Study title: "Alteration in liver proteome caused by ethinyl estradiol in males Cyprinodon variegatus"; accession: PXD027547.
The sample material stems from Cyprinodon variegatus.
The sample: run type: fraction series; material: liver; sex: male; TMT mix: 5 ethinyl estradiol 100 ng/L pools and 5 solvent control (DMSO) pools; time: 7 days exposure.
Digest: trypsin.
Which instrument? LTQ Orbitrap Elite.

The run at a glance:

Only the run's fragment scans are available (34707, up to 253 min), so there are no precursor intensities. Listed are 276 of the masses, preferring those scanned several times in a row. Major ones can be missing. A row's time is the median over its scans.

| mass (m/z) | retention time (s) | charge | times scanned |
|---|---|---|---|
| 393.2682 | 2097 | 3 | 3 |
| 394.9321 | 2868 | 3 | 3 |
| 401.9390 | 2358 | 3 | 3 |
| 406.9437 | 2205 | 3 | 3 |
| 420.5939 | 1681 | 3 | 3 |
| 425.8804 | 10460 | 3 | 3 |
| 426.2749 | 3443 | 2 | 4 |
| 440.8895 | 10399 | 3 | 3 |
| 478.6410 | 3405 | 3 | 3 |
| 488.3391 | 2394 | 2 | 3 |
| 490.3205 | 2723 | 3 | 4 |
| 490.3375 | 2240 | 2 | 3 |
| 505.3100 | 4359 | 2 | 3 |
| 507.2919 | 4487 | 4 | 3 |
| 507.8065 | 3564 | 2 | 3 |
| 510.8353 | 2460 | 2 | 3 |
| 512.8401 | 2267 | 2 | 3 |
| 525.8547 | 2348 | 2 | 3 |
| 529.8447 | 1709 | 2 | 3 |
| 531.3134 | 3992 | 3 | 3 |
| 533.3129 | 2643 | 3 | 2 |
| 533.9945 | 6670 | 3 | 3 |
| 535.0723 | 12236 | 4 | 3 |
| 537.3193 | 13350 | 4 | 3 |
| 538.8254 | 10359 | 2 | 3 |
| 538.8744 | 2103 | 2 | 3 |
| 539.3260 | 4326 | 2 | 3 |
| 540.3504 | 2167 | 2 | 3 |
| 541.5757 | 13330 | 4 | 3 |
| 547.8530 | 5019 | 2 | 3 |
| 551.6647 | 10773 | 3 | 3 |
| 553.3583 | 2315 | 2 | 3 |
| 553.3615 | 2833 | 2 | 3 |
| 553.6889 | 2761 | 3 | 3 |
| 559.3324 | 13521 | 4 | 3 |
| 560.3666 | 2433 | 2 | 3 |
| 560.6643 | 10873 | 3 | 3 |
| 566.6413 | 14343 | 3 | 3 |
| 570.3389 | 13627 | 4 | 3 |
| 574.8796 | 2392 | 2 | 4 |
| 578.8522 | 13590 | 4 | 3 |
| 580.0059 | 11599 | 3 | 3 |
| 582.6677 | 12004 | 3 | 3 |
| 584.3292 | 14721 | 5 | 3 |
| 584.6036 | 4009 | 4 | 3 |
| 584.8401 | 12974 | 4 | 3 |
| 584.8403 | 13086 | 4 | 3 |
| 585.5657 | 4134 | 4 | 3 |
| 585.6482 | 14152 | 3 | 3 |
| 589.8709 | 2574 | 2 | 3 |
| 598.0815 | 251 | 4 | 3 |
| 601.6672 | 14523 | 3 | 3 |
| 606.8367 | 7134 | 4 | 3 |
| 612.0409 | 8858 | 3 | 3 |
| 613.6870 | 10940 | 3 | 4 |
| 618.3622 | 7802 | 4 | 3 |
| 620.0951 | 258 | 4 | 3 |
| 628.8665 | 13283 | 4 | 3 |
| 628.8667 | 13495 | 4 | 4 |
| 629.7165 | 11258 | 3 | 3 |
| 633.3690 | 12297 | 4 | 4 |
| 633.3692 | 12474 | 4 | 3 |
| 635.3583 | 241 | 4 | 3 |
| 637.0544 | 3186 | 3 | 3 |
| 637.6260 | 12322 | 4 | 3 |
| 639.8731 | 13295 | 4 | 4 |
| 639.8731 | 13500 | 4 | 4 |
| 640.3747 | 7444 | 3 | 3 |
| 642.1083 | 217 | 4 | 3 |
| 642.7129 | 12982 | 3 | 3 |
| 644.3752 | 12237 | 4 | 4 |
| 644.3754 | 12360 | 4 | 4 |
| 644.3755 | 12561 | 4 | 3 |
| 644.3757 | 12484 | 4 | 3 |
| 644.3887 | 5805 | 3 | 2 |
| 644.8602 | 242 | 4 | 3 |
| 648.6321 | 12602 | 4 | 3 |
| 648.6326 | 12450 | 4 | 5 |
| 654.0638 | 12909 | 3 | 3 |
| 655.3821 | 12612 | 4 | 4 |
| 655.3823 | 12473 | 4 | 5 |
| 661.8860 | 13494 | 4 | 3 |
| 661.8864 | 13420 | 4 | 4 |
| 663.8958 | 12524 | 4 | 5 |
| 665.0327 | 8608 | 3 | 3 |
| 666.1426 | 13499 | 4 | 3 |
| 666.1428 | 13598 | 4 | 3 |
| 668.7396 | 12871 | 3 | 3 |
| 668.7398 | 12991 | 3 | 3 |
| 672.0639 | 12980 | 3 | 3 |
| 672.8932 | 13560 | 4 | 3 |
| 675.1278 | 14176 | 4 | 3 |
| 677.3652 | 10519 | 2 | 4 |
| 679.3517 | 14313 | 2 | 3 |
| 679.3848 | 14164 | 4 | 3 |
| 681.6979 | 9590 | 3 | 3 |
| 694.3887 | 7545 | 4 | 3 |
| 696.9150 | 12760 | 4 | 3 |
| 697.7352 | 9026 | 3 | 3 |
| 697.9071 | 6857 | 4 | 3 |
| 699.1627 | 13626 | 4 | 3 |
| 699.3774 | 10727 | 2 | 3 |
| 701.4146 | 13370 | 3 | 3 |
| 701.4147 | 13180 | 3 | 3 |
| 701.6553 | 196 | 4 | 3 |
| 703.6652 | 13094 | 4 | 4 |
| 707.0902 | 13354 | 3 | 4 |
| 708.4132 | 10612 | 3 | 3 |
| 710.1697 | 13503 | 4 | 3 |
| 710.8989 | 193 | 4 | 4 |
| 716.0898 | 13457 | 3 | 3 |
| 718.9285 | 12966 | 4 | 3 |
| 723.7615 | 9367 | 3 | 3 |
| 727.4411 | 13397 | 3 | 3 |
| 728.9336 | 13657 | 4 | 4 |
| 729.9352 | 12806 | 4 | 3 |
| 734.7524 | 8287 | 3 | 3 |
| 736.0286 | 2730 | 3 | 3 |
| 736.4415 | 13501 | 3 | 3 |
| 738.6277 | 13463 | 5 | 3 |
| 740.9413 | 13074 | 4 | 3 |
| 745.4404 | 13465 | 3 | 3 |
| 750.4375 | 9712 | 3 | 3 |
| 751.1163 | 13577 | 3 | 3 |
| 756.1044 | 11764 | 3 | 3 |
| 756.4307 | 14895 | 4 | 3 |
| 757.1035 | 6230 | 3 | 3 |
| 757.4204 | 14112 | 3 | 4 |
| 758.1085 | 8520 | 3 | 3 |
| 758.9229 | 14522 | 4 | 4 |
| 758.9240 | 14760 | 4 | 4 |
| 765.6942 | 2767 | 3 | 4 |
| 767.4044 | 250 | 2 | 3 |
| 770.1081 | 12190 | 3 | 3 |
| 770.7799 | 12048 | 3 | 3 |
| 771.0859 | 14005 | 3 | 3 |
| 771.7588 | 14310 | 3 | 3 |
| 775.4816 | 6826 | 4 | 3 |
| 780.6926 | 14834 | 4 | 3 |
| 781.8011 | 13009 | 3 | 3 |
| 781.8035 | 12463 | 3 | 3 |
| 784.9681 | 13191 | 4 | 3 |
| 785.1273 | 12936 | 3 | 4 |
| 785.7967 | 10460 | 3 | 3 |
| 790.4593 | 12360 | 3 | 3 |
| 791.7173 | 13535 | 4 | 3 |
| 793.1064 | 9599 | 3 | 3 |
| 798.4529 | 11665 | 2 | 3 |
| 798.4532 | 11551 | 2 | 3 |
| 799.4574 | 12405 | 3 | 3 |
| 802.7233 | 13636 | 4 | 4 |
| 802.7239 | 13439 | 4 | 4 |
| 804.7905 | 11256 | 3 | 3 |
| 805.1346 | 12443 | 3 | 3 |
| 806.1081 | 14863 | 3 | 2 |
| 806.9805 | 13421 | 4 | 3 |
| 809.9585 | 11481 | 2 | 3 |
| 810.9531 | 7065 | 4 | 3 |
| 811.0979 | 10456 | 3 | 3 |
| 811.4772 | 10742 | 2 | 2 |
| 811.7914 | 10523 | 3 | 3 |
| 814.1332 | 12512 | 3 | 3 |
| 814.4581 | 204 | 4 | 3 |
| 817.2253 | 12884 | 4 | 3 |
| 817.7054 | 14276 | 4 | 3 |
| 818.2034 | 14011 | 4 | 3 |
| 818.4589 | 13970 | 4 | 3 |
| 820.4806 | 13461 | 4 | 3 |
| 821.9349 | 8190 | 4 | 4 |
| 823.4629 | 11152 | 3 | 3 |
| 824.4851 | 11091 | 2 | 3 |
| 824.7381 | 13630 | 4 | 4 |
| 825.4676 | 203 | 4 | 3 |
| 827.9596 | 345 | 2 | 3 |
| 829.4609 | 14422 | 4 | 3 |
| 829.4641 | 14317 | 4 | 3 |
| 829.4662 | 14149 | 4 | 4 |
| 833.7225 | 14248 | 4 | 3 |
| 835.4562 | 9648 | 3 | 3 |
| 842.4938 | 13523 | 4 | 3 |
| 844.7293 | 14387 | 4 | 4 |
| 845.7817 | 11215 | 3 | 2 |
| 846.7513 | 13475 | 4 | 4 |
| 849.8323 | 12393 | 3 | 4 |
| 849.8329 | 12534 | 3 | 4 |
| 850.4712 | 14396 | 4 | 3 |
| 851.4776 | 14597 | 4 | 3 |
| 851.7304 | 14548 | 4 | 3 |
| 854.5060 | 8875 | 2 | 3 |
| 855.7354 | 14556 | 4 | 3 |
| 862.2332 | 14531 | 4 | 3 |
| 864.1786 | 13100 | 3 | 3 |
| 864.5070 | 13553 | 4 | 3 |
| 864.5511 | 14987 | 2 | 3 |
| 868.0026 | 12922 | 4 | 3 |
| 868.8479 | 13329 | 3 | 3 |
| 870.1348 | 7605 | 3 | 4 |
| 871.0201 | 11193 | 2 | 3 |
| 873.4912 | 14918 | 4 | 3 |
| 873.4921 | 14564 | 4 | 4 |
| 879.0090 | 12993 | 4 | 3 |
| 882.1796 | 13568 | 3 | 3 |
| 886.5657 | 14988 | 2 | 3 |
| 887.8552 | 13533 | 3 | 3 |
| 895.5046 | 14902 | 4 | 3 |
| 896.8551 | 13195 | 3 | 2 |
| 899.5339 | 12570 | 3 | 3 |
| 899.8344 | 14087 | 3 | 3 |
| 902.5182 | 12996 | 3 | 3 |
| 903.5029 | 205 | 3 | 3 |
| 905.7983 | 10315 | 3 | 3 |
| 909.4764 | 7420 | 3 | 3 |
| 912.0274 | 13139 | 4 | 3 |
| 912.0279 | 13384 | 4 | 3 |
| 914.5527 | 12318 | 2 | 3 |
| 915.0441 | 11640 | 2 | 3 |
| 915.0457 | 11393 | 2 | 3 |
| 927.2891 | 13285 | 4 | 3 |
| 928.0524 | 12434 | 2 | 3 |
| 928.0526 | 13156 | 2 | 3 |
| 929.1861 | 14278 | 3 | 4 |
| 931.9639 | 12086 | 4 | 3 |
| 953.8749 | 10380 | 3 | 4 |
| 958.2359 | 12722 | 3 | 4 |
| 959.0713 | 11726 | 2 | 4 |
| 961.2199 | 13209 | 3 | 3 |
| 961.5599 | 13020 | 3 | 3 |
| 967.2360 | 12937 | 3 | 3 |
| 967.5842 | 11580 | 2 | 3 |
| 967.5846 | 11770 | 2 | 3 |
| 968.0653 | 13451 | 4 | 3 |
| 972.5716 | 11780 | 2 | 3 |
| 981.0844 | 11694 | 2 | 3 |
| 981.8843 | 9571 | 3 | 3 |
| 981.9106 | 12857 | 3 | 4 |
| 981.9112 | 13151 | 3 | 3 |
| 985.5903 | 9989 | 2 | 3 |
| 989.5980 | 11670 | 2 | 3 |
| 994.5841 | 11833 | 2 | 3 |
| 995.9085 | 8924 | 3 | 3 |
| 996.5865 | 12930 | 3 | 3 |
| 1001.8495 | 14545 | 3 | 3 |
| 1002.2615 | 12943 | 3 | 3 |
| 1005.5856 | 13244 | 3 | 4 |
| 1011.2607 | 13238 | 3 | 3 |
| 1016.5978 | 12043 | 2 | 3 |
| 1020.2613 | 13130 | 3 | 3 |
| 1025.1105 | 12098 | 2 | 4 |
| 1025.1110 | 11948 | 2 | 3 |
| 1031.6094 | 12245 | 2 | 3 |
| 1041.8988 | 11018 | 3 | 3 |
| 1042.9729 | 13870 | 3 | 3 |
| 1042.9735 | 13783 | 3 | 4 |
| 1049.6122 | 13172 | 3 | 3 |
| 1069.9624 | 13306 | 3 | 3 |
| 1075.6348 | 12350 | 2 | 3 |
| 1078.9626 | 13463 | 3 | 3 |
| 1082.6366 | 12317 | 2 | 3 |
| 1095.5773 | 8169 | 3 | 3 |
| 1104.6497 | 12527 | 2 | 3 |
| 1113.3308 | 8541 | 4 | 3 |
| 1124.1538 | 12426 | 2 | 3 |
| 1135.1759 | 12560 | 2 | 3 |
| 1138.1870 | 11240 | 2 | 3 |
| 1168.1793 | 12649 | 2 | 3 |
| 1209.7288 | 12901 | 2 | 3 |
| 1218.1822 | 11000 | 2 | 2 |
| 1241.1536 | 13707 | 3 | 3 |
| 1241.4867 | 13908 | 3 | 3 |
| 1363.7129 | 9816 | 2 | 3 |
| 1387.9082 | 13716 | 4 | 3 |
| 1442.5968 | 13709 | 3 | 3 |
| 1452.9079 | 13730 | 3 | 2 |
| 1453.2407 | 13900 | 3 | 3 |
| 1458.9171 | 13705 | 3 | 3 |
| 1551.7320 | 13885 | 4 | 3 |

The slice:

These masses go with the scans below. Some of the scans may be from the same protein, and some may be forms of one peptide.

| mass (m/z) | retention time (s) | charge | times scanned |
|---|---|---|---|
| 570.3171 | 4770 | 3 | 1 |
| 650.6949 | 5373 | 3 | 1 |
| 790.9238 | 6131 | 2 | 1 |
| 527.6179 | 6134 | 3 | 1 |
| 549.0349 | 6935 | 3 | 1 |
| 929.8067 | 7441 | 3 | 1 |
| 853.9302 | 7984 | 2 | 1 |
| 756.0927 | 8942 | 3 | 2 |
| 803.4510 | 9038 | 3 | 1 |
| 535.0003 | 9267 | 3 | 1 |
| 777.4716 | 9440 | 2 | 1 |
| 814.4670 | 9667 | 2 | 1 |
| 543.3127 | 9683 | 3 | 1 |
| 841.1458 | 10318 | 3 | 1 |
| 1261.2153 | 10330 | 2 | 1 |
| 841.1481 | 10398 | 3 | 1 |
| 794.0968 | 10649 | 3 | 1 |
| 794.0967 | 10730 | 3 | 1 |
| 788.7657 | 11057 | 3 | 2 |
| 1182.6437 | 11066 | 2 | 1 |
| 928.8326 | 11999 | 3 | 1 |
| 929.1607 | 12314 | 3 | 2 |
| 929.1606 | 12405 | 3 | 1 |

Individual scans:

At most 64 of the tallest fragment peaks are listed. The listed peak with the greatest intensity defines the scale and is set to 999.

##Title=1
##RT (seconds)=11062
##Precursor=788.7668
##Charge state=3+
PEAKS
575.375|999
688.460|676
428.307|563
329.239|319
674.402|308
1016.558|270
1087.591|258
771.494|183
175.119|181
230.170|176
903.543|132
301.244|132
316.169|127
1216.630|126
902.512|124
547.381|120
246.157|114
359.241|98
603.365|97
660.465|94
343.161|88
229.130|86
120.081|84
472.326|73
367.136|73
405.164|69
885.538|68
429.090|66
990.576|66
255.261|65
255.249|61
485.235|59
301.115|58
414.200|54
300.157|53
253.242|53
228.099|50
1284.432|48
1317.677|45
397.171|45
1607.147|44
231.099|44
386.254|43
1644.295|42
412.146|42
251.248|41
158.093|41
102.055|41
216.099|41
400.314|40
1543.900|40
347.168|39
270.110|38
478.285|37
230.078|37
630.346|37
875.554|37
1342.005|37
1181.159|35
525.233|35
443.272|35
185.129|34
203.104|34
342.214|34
Sequence: (tmt)-VVFLTNSGTEANDLAMLIAR
Confidence: 0.99
Source protein: Alanine--glyoxylate aminotransferase 2, mitochondrial (A0A3Q2D6X2)
Annotation: 175.12 y1 | 246.16 y2 | 359.24 y3 | 472.33 y4 | 603.37 y5 | 674.40 y6 | 902.51 y8 | 1016.56 y9 | 1087.59 y10 | 1216.63 y11 | 1317.68 y12 | 329.24 b1 | 428.31 b2 | 575.38 b3 | 688.46 b4 | 903.54 b6 | 990.58 b7 | 158.09 y1-NH3 | 229.13 y2-NH3 | 342.21 y3-NH3 | 771.49 b5-H2O | 885.54 b6-H2O | 301.24 a1 | 400.31 a2 | 547.38 a3 | 660.47 a4 | 875.55 a6 | 185.13 internal LA | 203.10 internal TE-CO | 216.10 internal TN | 230.08 internal ND | 231.10 internal TE | 300.16 internal DLA | 301.12 internal AND | 316.17 internal LAM | 343.16 internal NDL | 414.20 internal ANDL | 102.06 immonium E | 120.08 immonium F | 230.17 cleaved tag

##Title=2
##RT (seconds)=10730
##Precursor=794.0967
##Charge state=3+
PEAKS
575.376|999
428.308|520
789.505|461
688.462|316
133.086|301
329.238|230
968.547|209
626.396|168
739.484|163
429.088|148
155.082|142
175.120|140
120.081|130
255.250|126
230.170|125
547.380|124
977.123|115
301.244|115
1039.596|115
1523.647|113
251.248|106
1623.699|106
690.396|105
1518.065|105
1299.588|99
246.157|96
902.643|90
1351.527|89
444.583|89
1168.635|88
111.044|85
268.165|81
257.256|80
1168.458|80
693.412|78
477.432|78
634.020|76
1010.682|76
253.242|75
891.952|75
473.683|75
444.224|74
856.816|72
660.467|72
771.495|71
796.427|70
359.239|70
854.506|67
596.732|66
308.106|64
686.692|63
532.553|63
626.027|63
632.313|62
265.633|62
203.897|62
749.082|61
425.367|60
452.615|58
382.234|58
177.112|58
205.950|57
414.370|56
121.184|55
Compared with scan 1, this peptide measures about 15.99 Da heavier. Recurring here: scan 1's b1, b2, b3, b4, y1, y2 and y3. Moved by the same mass: that scan's y6 to 690.40.
Sequence: (tmt)-VVFLTNSGTEANDLAM(ox)LIAR
Confidence: 0.90
Source protein: Alanine--glyoxylate aminotransferase 2, mitochondrial (A0A3Q2D6X2)
Annotation: 175.12 y1 | 246.16 y2 | 359.24 y3 | 690.40 y6 | 329.24 b1 | 428.31 b2 | 575.38 b3 | 688.46 b4 | 789.51 b5 | 626.40 y6-CH4SO | 739.48 y7-CH4SO | 854.51 y8-CH4SO | 968.55 y9-CH4SO | 1039.60 y10-CH4SO | 1168.64 y11-CH4SO | 771.50 b5-H2O | 301.24 a1 | 547.38 a3 | 660.47 a4 | 120.08 immonium F | 230.17 cleaved tag

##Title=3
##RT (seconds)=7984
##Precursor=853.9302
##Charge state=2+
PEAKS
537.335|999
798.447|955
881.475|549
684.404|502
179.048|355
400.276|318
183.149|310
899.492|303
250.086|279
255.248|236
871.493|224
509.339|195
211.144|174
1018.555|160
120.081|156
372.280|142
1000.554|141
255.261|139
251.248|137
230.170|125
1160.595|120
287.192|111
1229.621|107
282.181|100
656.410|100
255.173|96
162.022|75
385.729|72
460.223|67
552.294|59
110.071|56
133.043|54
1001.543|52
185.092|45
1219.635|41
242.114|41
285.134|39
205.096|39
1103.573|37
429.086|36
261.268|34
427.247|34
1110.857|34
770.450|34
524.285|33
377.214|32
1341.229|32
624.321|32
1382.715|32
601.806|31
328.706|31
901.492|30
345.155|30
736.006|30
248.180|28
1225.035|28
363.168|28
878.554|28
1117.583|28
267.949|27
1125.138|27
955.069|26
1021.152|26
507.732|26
Sequence: (tmt)-GLHFNTFGGSPLAC(cam)
Confidence: 0.99
Source protein: Alanine--glyoxylate aminotransferase 2, mitochondrial (A0A3Q2D6X2)
Annotation: 179.05 y1 | 250.09 y2 | 363.17 y3 | 460.22 y4 | 287.19 b1 | 400.28 b2 | 537.34 b3 | 684.40 b4 | 798.45 b5 | 899.49 b6 | 552.29 b8^2 | 1160.60 b9 | 624.32 b10^2 | 881.48 b6-H2O | 1229.62 b10-H2O | 372.28 a2 | 509.34 a3 | 656.41 a4 | 770.45 a5 | 871.49 a6 | 183.15 internal PL-CO | 185.09 internal SP | 205.10 internal FG | 211.14 internal PL | 242.11 internal GSP | 282.18 internal PLA | 285.13 internal HF | 110.07 immonium H | 120.08 immonium F | 133.04 immonium C(cam) | 230.17 cleaved tag

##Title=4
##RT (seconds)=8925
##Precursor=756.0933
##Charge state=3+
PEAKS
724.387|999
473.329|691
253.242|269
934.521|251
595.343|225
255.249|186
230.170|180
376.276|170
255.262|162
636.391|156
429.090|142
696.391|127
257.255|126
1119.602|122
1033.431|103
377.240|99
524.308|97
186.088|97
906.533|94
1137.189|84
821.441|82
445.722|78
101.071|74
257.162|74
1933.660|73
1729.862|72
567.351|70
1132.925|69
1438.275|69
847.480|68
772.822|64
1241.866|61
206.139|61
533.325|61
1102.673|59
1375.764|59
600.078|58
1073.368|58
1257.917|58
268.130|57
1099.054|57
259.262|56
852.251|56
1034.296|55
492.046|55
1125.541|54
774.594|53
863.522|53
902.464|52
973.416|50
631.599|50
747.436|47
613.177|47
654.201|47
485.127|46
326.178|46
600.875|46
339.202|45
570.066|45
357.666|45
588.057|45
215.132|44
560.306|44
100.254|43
Sequence: (tmt)-FFAEPIQGVGGAVQYPK(tmt)
Confidence: 0.99
Source protein: Alanine--glyoxylate aminotransferase 2, mitochondrial (A0A3Q2D6X2)
Annotation: 376.28 y1 | 473.33 y2 | 636.39 y3 | 863.52 y5 | 377.24 b1 | 524.31 b2 | 595.34 b3 | 724.39 b4 | 821.44 b5 | 934.52 b6 | 1119.60 b8 | 567.35 a3 | 696.39 a4 | 906.53 a6 | 186.09 internal QG | 339.20 internal PIQ | 101.07 immonium Q | 230.17 cleaved tag

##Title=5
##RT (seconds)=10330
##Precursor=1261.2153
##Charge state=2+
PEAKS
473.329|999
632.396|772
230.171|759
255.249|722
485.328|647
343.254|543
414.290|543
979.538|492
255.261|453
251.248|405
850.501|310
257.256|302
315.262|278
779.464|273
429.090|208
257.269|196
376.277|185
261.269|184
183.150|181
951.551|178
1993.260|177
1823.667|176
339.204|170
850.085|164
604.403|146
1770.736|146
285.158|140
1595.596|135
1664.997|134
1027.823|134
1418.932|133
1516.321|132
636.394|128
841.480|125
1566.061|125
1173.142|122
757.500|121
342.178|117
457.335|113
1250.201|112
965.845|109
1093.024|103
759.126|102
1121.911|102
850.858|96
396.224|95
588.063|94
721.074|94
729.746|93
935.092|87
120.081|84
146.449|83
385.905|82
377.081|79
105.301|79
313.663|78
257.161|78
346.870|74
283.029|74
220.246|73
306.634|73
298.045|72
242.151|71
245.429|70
Relative to scan 4, this peptide measures about 255.16 Da heavier. Shared peaks include scan 4's y1, y2 and y3. Moved by the same mass: that scan's b1 to 632.40 (b4 here), b2 to 779.46 (b5 here), b3 to 850.50 (b6 here), b4 to 979.54 (b7 here).
Sequence: (tmt)-IAAFFAEPIQGVGGAVQYPK(tmt)
Confidence: 0.99
Source protein: Alanine--glyoxylate aminotransferase 2, mitochondrial (A0A3Q2D6X2)
Annotation: 376.28 y1 | 473.33 y2 | 636.39 y3 | 343.25 b1 | 414.29 b2 | 485.33 b3 | 632.40 b4 | 779.46 b5 | 850.50 b6 | 979.54 b7 | 315.26 a1 | 457.34 a3 | 604.40 a4 | 951.55 a7 | 285.16 internal QGV | 339.20 internal PIQ | 342.18 internal QGVG | 396.22 internal PIQG | 120.08 immonium F | 230.17 cleaved tag

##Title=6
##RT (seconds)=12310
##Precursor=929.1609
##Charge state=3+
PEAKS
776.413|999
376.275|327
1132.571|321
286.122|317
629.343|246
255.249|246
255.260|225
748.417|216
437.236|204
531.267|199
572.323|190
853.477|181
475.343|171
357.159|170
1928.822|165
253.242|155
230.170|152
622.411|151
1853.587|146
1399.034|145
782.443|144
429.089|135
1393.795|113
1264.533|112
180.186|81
Sequence: (tmt)-GIGN(deam)GFPMGAVVTTSEIAAC(cam)FVK(tmt)
Confidence: 0.85
Source protein: Alanine--glyoxylate aminotransferase 2, mitochondrial (A0A3Q2D6X2)
Annotation: 376.28 y1 | 475.34 y2 | 622.41 y3 | 782.44 y4 | 853.48 y5 | 572.32 b4 | 629.34 b5 | 776.41 b6 | 1132.57 b10 | 748.42 a6 | 286.12 internal PMG | 357.16 internal PMGA | 230.17 cleaved tag

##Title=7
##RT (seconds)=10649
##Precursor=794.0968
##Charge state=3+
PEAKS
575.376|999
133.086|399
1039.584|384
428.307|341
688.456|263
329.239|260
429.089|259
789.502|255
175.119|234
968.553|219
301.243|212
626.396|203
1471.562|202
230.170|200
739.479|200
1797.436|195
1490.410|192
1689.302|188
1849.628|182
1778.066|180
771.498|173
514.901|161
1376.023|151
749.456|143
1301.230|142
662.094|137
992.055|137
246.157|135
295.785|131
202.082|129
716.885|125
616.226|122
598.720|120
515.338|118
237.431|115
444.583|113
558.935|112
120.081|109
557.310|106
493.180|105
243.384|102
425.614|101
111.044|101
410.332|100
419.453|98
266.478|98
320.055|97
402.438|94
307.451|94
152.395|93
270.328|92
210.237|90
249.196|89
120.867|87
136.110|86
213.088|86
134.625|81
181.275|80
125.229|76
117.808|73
The same precursor as scan 2. The peaks in common include that scan's b1, b2, b3, b4, b5, y1 and y2.
Sequence: (tmt)-VVFLTNSGTEANDLAM(ox)LIAR
Confidence: 0.90
Source protein: Alanine--glyoxylate aminotransferase 2, mitochondrial (A0A3Q2D6X2)
Annotation: 175.12 y1 | 246.16 y2 | 329.24 b1 | 428.31 b2 | 575.38 b3 | 688.46 b4 | 789.50 b5 | 626.40 y6-CH4SO | 739.48 y7-CH4SO | 968.55 y9-CH4SO | 1039.58 y10-CH4SO | 771.50 b5-H2O | 301.24 a1 | 120.08 immonium F | 230.17 cleaved tag

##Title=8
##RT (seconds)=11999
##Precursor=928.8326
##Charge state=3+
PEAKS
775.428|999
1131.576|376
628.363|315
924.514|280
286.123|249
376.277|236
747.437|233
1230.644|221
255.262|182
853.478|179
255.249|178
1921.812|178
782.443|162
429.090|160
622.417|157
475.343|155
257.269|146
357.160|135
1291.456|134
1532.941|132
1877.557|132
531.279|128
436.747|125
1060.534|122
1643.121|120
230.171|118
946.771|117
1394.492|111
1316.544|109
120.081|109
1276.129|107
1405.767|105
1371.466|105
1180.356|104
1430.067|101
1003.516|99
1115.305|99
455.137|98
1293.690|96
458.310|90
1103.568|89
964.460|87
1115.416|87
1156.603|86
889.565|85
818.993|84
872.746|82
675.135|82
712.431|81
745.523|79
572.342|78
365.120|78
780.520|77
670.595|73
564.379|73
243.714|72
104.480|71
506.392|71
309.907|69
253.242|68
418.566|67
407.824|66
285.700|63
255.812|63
Relative to scan 6, this peptide measures about 0.98 Da lighter. Recurring here: scan 6's y1, y2, y3, y4 and y5. Moved by the same mass: scan 6's b5 to 628.36, b6 to 775.43, b10 to 1131.58.
Sequence: (tmt)-GIGNGFPMGAVVTTSEIAAC(cam)FVK(tmt)
Confidence: 0.99
Source protein: Alanine--glyoxylate aminotransferase 2, mitochondrial (A0A3Q2D6X2)
Annotation: 376.28 y1 | 475.34 y2 | 622.42 y3 | 782.44 y4 | 853.48 y5 | 924.51 y6 | 628.36 b5 | 775.43 b6 | 1003.52 b8 | 1060.53 b9 | 1131.58 b10 | 1230.64 b11 | 458.31 y2-NH3 | 747.44 a6 | 286.12 internal PMG | 357.16 internal PMGA | 120.08 immonium F | 230.17 cleaved tag

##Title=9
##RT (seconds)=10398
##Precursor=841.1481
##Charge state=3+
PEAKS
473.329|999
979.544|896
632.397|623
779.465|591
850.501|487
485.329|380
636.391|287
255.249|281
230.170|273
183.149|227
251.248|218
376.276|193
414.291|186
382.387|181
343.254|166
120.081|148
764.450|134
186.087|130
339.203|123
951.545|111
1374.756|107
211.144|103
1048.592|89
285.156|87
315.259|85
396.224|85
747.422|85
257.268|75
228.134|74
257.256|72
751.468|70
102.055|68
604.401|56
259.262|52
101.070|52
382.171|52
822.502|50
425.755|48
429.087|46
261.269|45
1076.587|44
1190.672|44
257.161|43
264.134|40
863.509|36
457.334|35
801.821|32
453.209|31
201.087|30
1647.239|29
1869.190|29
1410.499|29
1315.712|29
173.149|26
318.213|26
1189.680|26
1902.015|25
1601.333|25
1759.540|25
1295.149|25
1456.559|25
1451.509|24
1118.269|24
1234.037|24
The same neutral mass as scan 5, in a different charge state. Shared peaks include scan 5's b3, b4, b5, b6, b7, y1, y2 and y3.
Sequence: (tmt)-IAAFFAEPIQGVGGAVQYPK(tmt)
Confidence: 0.99
Source protein: Alanine--glyoxylate aminotransferase 2, mitochondrial (A0A3Q2D6X2)
Annotation: 376.28 y1 | 473.33 y2 | 636.39 y3 | 764.45 y4 | 1048.59 y8 | 343.25 b1 | 414.29 b2 | 485.33 b3 | 632.40 b4 | 779.47 b5 | 850.50 b6 | 979.54 b7 | 1189.68 b9 | 1374.76 b11 | 747.42 y4-NH3 | 1315.71 y11-NH3 | 315.26 a1 | 457.33 a3 | 604.40 a4 | 751.47 a5 | 822.50 a6 | 951.55 a7 | 183.15 internal PI-CO | 186.09 internal QG | 201.09 internal AE | 211.14 internal PI | 228.13 internal VQ | 285.16 internal QGV | 339.20 internal PIQ | 396.22 internal PIQG | 101.07 immonium Q | 102.06 immonium E | 120.08 immonium F | 230.17 cleaved tag

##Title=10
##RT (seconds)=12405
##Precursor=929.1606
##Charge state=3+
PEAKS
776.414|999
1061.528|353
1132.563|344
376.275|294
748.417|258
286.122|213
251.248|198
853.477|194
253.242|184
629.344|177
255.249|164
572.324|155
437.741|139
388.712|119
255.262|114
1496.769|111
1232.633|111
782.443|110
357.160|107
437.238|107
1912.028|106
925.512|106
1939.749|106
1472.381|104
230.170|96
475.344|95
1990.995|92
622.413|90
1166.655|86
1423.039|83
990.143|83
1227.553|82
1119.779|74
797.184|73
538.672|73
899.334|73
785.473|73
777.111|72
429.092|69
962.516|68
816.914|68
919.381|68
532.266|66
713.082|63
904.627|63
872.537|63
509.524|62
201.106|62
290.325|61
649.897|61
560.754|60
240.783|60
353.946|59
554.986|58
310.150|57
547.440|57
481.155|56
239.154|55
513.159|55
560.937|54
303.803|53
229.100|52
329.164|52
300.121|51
Same precursor as scan 6, but 2 min later. Shared peaks include that scan's b5, b6, b10, y1, y2, y3, y4 and y5.
Sequence: (tmt)-GIGN(deam)GFPMGAVVTTSEIAAC(cam)FVK(tmt)
Confidence: 0.95
Source protein: Alanine--glyoxylate aminotransferase 2, mitochondrial (A0A3Q2D6X2)
Annotation: 376.28 y1 | 475.34 y2 | 622.41 y3 | 782.44 y4 | 853.48 y5 | 572.32 b4 | 629.34 b5 | 776.41 b6 | 1061.53 b9 | 1132.56 b10 | 748.42 a6 | 286.12 internal PMG | 357.16 internal PMGA | 230.17 cleaved tag

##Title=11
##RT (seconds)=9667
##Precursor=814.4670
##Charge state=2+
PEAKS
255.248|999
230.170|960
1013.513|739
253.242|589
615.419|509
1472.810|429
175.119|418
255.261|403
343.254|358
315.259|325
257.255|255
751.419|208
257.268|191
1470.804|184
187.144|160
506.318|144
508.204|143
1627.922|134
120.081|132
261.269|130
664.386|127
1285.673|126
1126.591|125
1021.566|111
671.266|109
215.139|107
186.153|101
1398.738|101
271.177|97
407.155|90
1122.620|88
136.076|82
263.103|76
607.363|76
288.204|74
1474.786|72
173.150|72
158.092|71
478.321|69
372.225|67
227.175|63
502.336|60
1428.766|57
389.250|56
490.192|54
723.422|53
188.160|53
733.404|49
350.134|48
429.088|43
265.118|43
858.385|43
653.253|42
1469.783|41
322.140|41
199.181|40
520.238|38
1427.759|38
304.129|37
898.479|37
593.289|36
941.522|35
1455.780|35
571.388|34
Sequence: (tmt)-LYTGSFDIITLR
Confidence: 0.99
Source protein: Alanine--glyoxylate aminotransferase 2, mitochondrial (A0A3Q2D6X2)
Annotation: 175.12 y1 | 288.20 y2 | 389.25 y3 | 502.34 y4 | 615.42 y5 | 1021.57 y9 | 1122.62 y10 | 1285.67 y11 | 343.25 b1 | 506.32 b2 | 607.36 b3 | 664.39 b4 | 751.42 b5 | 898.48 b6 | 1013.51 b7 | 1126.59 b8 | 158.09 y1-NH3 | 271.18 y2-NH3 | 372.23 y3-NH3 | 733.40 b5-H2O | 315.26 a1 | 478.32 a2 | 723.42 a5 | 1627.92 prec | 187.14 internal IT-CO | 199.18 internal II-CO | 215.14 internal IT | 227.18 internal II | 263.10 internal FD | 265.12 internal YT | 304.13 internal YTG-H2O | 322.14 internal YTG | 350.13 internal SFD | 407.16 internal GSFD | 120.08 immonium F | 136.08 immonium Y | 230.17 cleaved tag

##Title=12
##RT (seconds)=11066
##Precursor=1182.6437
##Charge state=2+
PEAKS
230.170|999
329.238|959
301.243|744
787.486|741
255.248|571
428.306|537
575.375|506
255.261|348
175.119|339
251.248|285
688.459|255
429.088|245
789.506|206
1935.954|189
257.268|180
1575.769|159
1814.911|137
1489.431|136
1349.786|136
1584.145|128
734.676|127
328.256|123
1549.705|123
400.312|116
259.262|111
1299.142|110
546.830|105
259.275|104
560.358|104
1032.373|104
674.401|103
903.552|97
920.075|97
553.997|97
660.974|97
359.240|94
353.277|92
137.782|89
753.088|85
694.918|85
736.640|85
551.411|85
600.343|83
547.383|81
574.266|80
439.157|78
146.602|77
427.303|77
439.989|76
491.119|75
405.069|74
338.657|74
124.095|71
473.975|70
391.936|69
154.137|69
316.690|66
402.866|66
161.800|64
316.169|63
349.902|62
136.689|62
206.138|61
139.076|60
Same neutral mass as scan 1, at another charge and at about the same time. Shared peaks include scan 1's b1, b2, b3, b4, b6, y1, y3 and y6.
Sequence: (tmt)-VVFLTNSGTEANDLAMLIAR
Confidence: 0.99
Source protein: Alanine--glyoxylate aminotransferase 2, mitochondrial (A0A3Q2D6X2)
Annotation: 175.12 y1 | 359.24 y3 | 674.40 y6 | 787.49 y7 | 1575.77 y15 | 329.24 b1 | 428.31 b2 | 575.38 b3 | 688.46 b4 | 789.51 b5 | 903.55 b6 | 301.24 a1 | 400.31 a2 | 547.38 a3 | 316.17 internal LAM | 230.17 cleaved tag

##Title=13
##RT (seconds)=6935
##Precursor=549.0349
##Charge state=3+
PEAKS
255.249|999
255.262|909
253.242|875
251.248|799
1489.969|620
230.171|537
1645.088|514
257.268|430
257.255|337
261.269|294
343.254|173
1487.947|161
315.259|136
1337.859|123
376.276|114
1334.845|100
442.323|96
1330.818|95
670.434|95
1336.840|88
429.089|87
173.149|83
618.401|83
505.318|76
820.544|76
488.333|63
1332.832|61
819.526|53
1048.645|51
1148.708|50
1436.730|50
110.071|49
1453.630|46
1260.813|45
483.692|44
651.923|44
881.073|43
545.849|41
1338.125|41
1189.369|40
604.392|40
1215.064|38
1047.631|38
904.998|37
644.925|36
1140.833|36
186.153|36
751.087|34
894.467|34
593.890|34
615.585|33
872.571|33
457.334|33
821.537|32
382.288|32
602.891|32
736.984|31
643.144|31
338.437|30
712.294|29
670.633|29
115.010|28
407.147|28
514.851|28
Sequence: (tmt)-LVLDK(tmt)LEK(tmt)
Confidence: 0.90
Source protein: GTP cyclohydrolase 1 feedback regulatory protein (A0A3Q2GIM1)
Annotation: 376.28 y1 | 505.32 y2 | 618.40 y3 | 488.33 y4^2 | 545.85 y5^2 | 651.92 y7^2 | 343.25 b1 | 442.32 b2 | 670.43 b4 | 315.26 a1 | 1645.09 prec | 230.17 cleaved tag

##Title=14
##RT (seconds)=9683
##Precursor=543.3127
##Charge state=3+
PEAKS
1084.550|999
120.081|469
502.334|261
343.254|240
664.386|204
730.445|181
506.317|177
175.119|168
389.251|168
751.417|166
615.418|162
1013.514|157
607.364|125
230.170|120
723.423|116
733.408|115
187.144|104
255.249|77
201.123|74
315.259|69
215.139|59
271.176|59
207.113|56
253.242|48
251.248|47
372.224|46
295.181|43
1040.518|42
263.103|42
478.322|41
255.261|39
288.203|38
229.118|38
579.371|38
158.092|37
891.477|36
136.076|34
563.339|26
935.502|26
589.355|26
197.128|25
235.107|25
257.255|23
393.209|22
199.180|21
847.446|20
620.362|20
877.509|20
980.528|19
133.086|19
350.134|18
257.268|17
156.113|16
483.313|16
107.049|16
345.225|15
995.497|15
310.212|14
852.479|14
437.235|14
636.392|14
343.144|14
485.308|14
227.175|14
The same neutral mass as scan 11, at another charge and at about the same time. Shared peaks include scan 11's b4, b5, b7, y1, y2, y3, y4 and y5.
Sequence: (tmt)-LYTGSFDIITLR
Confidence: 0.99
Source protein: Alanine--glyoxylate aminotransferase 2, mitochondrial (A0A3Q2D6X2)
Annotation: 175.12 y1 | 288.20 y2 | 389.25 y3 | 502.33 y4 | 615.42 y5 | 730.45 y6 | 877.51 y7 | 343.25 b1 | 506.32 b2 | 607.36 b3 | 664.39 b4 | 751.42 b5 | 1013.51 b7 | 158.09 y1-NH3 | 271.18 y2-NH3 | 372.22 y3-NH3 | 485.31 y4-NH3 | 589.36 b3-H2O | 733.41 b5-H2O | 995.50 b7-H2O | 315.26 a1 | 478.32 a2 | 579.37 a3 | 636.39 a4 | 723.42 a5 | 187.14 internal IT-CO | 197.13 internal IT-H2O | 199.18 internal II-CO | 201.12 internal DI-CO | 207.11 internal SF-CO | 215.14 internal IT | 227.18 internal II | 229.12 internal DI | 235.11 internal SF | 263.10 internal FD | 350.13 internal SFD | 120.08 immonium F | 136.08 immonium Y | 230.17 cleaved tag

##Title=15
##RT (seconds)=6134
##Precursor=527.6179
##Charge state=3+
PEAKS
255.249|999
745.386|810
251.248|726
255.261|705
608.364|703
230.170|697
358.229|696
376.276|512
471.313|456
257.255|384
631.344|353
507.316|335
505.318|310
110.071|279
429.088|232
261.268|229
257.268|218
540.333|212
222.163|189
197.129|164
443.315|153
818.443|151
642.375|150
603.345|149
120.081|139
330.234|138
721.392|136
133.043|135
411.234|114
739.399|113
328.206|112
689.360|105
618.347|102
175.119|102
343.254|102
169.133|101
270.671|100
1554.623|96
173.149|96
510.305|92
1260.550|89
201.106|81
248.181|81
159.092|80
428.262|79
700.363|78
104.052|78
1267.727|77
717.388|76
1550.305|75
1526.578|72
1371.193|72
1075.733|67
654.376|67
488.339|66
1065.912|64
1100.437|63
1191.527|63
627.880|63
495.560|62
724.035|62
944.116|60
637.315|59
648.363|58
Sequence: (tmt)-QIC(cam)NPMTMK(tmt)
Confidence: 0.99
Source protein: Alanine--glyoxylate aminotransferase 2, mitochondrial (A0A3Q2D6X2)
Annotation: 376.28 y1 | 507.32 y2 | 608.36 y3 | 739.40 y4 | 358.23 b1 | 471.31 b2 | 631.34 b3 | 745.39 b4 | 721.39 y4-H2O | 818.44 y5-H2O | 330.23 a1 | 443.32 a2 | 603.35 a3 | 717.39 a4 | 104.05 immonium M | 133.04 immonium C(cam) | 230.17 cleaved tag

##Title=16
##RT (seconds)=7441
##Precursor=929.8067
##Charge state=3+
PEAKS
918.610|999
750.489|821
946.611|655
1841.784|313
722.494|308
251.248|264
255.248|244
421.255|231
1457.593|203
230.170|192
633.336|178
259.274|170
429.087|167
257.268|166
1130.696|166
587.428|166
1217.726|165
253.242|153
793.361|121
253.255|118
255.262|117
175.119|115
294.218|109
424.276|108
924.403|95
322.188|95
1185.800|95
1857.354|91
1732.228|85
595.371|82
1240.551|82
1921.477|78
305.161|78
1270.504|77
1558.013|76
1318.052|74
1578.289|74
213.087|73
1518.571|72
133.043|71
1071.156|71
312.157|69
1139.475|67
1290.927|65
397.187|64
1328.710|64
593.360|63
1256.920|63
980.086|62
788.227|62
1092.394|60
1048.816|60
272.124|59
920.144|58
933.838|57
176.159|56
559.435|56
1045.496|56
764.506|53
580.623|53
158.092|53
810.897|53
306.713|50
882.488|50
Sequence: (tmt)-K(tmt)YPVPSSLGC(cam)TNTMC(cam)PDVFR
Confidence: 0.99
Source protein: Alanine--glyoxylate aminotransferase 2, mitochondrial (A0A3Q2D6X2)
Annotation: 175.12 y1 | 322.19 y2 | 421.26 y3 | 633.34 y5 | 793.36 y6 | 397.19 y6^2 | 924.40 y7 | 1240.55 y10 | 1457.59 y12 | 1841.78 y16 | 587.43 b1 | 294.22 b1^2 | 750.49 b2 | 424.28 b3^2 | 946.61 b4 | 1130.70 b6 | 1217.73 b7 | 158.09 y1-NH3 | 305.16 y2-NH3 | 559.44 a1 | 722.49 a2 | 918.61 a4 | 213.09 internal PD | 272.12 internal PSS | 312.16 internal PDV | 133.04 immonium C(cam) | 230.17 cleaved tag

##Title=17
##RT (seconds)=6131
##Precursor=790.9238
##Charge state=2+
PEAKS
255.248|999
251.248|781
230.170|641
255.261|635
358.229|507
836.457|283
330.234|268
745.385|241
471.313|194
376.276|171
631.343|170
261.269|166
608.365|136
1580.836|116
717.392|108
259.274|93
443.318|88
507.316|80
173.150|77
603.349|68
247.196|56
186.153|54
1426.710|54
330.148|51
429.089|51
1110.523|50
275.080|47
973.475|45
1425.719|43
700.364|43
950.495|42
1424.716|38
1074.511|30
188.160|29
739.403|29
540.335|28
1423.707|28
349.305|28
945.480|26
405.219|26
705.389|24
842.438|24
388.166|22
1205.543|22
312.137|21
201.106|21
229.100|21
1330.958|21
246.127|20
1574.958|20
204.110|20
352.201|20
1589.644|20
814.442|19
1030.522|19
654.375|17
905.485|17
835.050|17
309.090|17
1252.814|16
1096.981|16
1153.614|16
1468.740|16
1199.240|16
Same neutral mass as scan 15, at another charge and at about the same time. Shared peaks include that scan's b1, b2, b3, b4, y1, y2, y3 and y4.
Sequence: (tmt)-QIC(cam)NPMTMK(tmt)
Confidence: 0.99
Source protein: Alanine--glyoxylate aminotransferase 2, mitochondrial (A0A3Q2D6X2)
Annotation: 376.28 y1 | 507.32 y2 | 608.37 y3 | 739.40 y4 | 836.46 y5 | 950.50 y6 | 1110.52 y7 | 358.23 b1 | 471.31 b2 | 631.34 b3 | 745.39 b4 | 842.44 b5 | 973.48 b6 | 330.23 a1 | 443.32 a2 | 603.35 a3 | 717.39 a4 | 814.44 a5 | 945.48 a6 | 1580.84 prec | 312.14 internal PMT-H2O | 330.15 internal PMT | 388.17 internal IC(cam)N | 230.17 cleaved tag

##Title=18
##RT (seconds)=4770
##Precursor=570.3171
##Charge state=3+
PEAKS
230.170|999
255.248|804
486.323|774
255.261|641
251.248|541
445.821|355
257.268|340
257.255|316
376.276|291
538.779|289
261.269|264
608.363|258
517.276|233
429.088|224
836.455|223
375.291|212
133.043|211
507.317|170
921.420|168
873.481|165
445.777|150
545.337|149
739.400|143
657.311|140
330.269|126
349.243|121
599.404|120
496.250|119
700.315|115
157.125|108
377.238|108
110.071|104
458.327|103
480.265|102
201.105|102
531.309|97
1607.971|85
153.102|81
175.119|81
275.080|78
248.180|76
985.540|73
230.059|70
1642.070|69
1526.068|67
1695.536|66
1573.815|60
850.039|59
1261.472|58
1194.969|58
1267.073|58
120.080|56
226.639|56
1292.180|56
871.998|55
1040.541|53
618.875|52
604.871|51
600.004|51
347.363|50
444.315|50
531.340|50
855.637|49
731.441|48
Relative to scan 17, the neutral mass is about 128.10 Da heavier. Shared peaks include scan 17's y1, y2, y3, y4 and y5. Shifted by that mass: that scan's b1 to 486.32 (b2 here), b2 to 599.40 (b3 here), b4 to 873.48 (b5 here).
Sequence: K(tmt)QIC(cam)NPMTMK(tmt)
Confidence: 0.95
Source protein: Alanine--glyoxylate aminotransferase 2, mitochondrial (A0A3Q2D6X2)
Annotation: 376.28 y1 | 507.32 y2 | 608.36 y3 | 739.40 y4 | 836.46 y5 | 486.32 b2 | 599.40 b3 | 873.48 b5 | 330.27 a1 | 458.33 a2 | 133.04 immonium C(cam) | 230.17 cleaved tag

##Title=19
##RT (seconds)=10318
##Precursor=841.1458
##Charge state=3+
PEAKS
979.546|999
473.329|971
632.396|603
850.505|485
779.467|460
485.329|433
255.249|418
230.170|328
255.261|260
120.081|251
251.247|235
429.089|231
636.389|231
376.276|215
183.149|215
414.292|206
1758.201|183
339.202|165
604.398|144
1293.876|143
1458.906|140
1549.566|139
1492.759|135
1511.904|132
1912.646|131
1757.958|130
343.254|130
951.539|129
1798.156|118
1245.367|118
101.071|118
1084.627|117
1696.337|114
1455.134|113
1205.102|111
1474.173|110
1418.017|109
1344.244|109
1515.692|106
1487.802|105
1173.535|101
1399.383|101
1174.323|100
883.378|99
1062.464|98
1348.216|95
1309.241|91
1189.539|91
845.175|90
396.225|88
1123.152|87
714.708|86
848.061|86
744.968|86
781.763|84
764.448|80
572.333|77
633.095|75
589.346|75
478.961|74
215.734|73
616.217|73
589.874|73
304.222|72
The same neutral mass as scan 5, in a different charge state and at about the same time. Recurring here: that scan's b3, b4, b5, b6, b7, y1, y2 and y3.
Sequence: (tmt)-IAAFFAEPIQGVGGAVQYPK(tmt)
Confidence: 0.99
Source protein: Alanine--glyoxylate aminotransferase 2, mitochondrial (A0A3Q2D6X2)
Annotation: 376.28 y1 | 473.33 y2 | 636.39 y3 | 764.45 y4 | 343.25 b1 | 414.29 b2 | 485.33 b3 | 632.40 b4 | 779.47 b5 | 850.51 b6 | 979.55 b7 | 604.40 a4 | 339.20 internal PIQ | 396.23 internal PIQG | 101.07 immonium Q | 120.08 immonium F | 230.17 cleaved tag

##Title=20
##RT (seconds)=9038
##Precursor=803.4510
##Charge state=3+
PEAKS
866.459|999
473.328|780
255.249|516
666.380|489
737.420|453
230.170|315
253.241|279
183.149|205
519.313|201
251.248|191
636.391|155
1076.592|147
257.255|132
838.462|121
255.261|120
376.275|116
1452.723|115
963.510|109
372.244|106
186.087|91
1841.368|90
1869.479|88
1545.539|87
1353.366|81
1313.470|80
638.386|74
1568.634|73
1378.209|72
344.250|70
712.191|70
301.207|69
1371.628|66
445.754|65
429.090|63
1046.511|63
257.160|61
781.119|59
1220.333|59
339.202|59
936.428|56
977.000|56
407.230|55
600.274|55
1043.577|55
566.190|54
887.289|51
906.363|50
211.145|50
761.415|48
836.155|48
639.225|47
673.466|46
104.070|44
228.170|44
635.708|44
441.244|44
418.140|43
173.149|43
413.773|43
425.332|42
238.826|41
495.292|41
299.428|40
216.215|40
Compared with scan 19, this peptide measures about 113.08 Da lighter. Shared peaks include scan 19's y1, y2 and y3. Moved by the same mass: scan 19's b2 to 301.21 (b1 here), b3 to 372.24 (b2 here), b4 to 519.31 (b3 here), b5 to 666.38 (b4 here), b6 to 737.42 (b5 here).
Sequence: (tmt)-AAFFAEPIQGVGGAVQYPK(tmt)
Confidence: 0.99
Source protein: Alanine--glyoxylate aminotransferase 2, mitochondrial (A0A3Q2D6X2)
Annotation: 376.28 y1 | 473.33 y2 | 636.39 y3 | 301.21 b1 | 372.24 b2 | 519.31 b3 | 666.38 b4 | 737.42 b5 | 866.46 b6 | 963.51 b7 | 1076.59 b8 | 344.25 a2 | 638.39 a4 | 838.46 a6 | 183.15 internal PI-CO | 186.09 internal QG | 211.15 internal PI | 339.20 internal PIQ | 495.29 internal PIQGV | 230.17 cleaved tag

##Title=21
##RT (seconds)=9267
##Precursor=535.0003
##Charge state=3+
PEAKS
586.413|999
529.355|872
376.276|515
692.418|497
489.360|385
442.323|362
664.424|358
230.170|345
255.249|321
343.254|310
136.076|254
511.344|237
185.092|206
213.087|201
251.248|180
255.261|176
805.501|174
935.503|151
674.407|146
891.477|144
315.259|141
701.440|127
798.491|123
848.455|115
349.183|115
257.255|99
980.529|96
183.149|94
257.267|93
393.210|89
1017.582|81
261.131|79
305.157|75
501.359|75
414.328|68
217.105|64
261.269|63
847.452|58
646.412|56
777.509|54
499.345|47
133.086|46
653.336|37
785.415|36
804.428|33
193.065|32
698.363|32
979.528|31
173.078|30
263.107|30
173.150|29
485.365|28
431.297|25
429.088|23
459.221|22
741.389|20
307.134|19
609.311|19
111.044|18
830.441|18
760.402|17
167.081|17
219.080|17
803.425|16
Sequence: (tmt)-LVSYLPDPLK(tmt)
Confidence: 0.99
Source protein: Alanine--glyoxylate aminotransferase 2, mitochondrial (A0A3Q2D6X2)
Annotation: 376.28 y1 | 489.36 y2 | 586.41 y3 | 701.44 y4 | 798.49 y5 | 343.25 b1 | 442.32 b2 | 529.36 b3 | 692.42 b4 | 805.50 b5 | 1017.58 b7 | 511.34 b3-H2O | 674.41 b4-H2O | 315.26 a1 | 414.33 a2 | 501.36 a3 | 664.42 a4 | 777.51 a5 | 185.09 internal PD-CO | 213.09 internal PD | 136.08 immonium Y | 230.17 cleaved tag

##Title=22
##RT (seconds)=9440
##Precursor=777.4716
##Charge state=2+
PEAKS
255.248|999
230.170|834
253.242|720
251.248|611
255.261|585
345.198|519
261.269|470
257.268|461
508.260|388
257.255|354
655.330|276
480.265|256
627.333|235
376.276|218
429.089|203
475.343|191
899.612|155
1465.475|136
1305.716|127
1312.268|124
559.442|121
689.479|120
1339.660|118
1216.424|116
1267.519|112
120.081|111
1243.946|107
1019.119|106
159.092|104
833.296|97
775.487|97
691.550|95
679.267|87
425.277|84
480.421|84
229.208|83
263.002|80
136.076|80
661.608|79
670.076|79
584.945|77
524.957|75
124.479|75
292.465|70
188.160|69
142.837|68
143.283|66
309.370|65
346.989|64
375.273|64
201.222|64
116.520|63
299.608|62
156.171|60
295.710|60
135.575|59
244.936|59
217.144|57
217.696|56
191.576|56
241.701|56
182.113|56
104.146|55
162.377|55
Sequence: (tmt)-DYFPLTLVK(tmt)
Confidence: 0.98
Source protein: 2-acylglycerol O-acyltransferase 2-A-like (A0A3Q2E194)
Annotation: 376.28 y1 | 475.34 y2 | 689.48 y4 | 899.61 y6 | 345.20 b1 | 508.26 b2 | 655.33 b3 | 480.27 a2 | 627.33 a3 | 425.28 internal PLTL | 120.08 immonium F | 136.08 immonium Y | 230.17 cleaved tag

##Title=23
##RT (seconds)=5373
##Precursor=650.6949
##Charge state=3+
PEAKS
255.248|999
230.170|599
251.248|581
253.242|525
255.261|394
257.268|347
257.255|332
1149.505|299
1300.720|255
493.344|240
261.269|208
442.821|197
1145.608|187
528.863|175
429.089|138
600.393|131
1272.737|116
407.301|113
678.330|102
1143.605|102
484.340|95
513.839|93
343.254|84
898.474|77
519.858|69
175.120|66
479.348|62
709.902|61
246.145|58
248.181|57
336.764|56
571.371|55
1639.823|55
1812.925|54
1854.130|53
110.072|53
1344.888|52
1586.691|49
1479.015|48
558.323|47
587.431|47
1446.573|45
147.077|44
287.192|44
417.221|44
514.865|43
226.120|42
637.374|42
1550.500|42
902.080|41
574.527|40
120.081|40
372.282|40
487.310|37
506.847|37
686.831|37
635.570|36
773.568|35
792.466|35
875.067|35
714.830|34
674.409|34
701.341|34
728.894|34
Sequence: (tmt)-ITK(tmt)PGAMDFNNQR
Confidence: 0.55
Source protein: Eukaryotic translation initiation factor 4 gamma, 1a (A0A3Q2GB81), if the peptide is right
Annotation: 175.12 y1 | 417.22 y3 | 678.33 y5 | 1149.51 y10 | 343.25 b1 | 513.84 b6^2 | 1272.74 b8 | 773.57 a3 | 120.08 immonium F | 230.17 cleaved tag

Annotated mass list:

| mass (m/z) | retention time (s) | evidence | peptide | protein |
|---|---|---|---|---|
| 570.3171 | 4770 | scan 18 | K(tmt)QIC(cam)NPMTMK(tmt) | Alanine--glyoxylate aminotransferase 2, mitochondrial (A0A3Q2D6X2) |
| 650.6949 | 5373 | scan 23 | (tmt)-ITK(tmt)PGAMDFNNQR (uncertain) | Eukaryotic translation initiation factor 4 gamma, 1a (A0A3Q2GB81), if the peptide is right |
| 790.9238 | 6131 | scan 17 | (tmt)-QIC(cam)NPMTMK(tmt) | Alanine--glyoxylate aminotransferase 2, mitochondrial (A0A3Q2D6X2) |
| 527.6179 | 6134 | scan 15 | (tmt)-QIC(cam)NPMTMK(tmt) | Alanine--glyoxylate aminotransferase 2, mitochondrial (A0A3Q2D6X2) |
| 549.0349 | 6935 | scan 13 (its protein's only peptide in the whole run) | (tmt)-LVLDK(tmt)LEK(tmt) | GTP cyclohydrolase 1 feedback regulatory protein (A0A3Q2GIM1) (rests on one peptide) |
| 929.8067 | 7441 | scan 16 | (tmt)-K(tmt)YPVPSSLGC(cam)TNTMC(cam)PDVFR | Alanine--glyoxylate aminotransferase 2, mitochondrial (A0A3Q2D6X2) |
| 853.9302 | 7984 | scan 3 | (tmt)-GLHFNTFGGSPLAC(cam) | Alanine--glyoxylate aminotransferase 2, mitochondrial (A0A3Q2D6X2) |
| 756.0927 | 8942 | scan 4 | (tmt)-FFAEPIQGVGGAVQYPK(tmt) | Alanine--glyoxylate aminotransferase 2, mitochondrial (A0A3Q2D6X2) |
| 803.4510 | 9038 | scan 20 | (tmt)-AAFFAEPIQGVGGAVQYPK(tmt) | Alanine--glyoxylate aminotransferase 2, mitochondrial (A0A3Q2D6X2) |
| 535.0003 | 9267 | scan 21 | (tmt)-LVSYLPDPLK(tmt) | Alanine--glyoxylate aminotransferase 2, mitochondrial (A0A3Q2D6X2) |
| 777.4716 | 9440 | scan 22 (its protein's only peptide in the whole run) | (tmt)-DYFPLTLVK(tmt) | 2-acylglycerol O-acyltransferase 2-A-like (A0A3Q2E194) (rests on one peptide) |
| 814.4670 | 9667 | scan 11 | (tmt)-LYTGSFDIITLR | Alanine--glyoxylate aminotransferase 2, mitochondrial (A0A3Q2D6X2) |
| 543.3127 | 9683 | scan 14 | (tmt)-LYTGSFDIITLR | Alanine--glyoxylate aminotransferase 2, mitochondrial (A0A3Q2D6X2) |
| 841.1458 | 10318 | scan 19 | (tmt)-IAAFFAEPIQGVGGAVQYPK(tmt) | Alanine--glyoxylate aminotransferase 2, mitochondrial (A0A3Q2D6X2) |
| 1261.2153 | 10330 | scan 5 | (tmt)-IAAFFAEPIQGVGGAVQYPK(tmt) | Alanine--glyoxylate aminotransferase 2, mitochondrial (A0A3Q2D6X2) |
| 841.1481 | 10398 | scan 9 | (tmt)-IAAFFAEPIQGVGGAVQYPK(tmt) | Alanine--glyoxylate aminotransferase 2, mitochondrial (A0A3Q2D6X2) |
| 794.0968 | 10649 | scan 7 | (tmt)-VVFLTNSGTEANDLAM(ox)LIAR | Alanine--glyoxylate aminotransferase 2, mitochondrial (A0A3Q2D6X2) |
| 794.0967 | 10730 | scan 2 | (tmt)-VVFLTNSGTEANDLAM(ox)LIAR | Alanine--glyoxylate aminotransferase 2, mitochondrial (A0A3Q2D6X2) |
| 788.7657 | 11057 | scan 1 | (tmt)-VVFLTNSGTEANDLAMLIAR | Alanine--glyoxylate aminotransferase 2, mitochondrial (A0A3Q2D6X2) |
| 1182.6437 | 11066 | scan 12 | (tmt)-VVFLTNSGTEANDLAMLIAR | Alanine--glyoxylate aminotransferase 2, mitochondrial (A0A3Q2D6X2) |
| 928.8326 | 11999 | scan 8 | (tmt)-GIGNGFPMGAVVTTSEIAAC(cam)FVK(tmt) | Alanine--glyoxylate aminotransferase 2, mitochondrial (A0A3Q2D6X2) |
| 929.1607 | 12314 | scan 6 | (tmt)-GIGN(deam)GFPMGAVVTTSEIAAC(cam)FVK(tmt) | Alanine--glyoxylate aminotransferase 2, mitochondrial (A0A3Q2D6X2) |
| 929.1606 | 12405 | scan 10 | (tmt)-GIGN(deam)GFPMGAVVTTSEIAAC(cam)FVK(tmt) | Alanine--glyoxylate aminotransferase 2, mitochondrial (A0A3Q2D6X2) |

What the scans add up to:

- Scans 1, 2, 3, 4, 5, 6, 7, 8, 9, 10, 11, 12, 14, 15, 16, 17, 18, 19, 20 and 21: 11 peptides of Alanine--glyoxylate aminotransferase 2, mitochondrial (A0A3Q2D6X2). These scans cover residues 75-84, 159-200, 220-239, 287-306 and 357-393 of its 517 residues.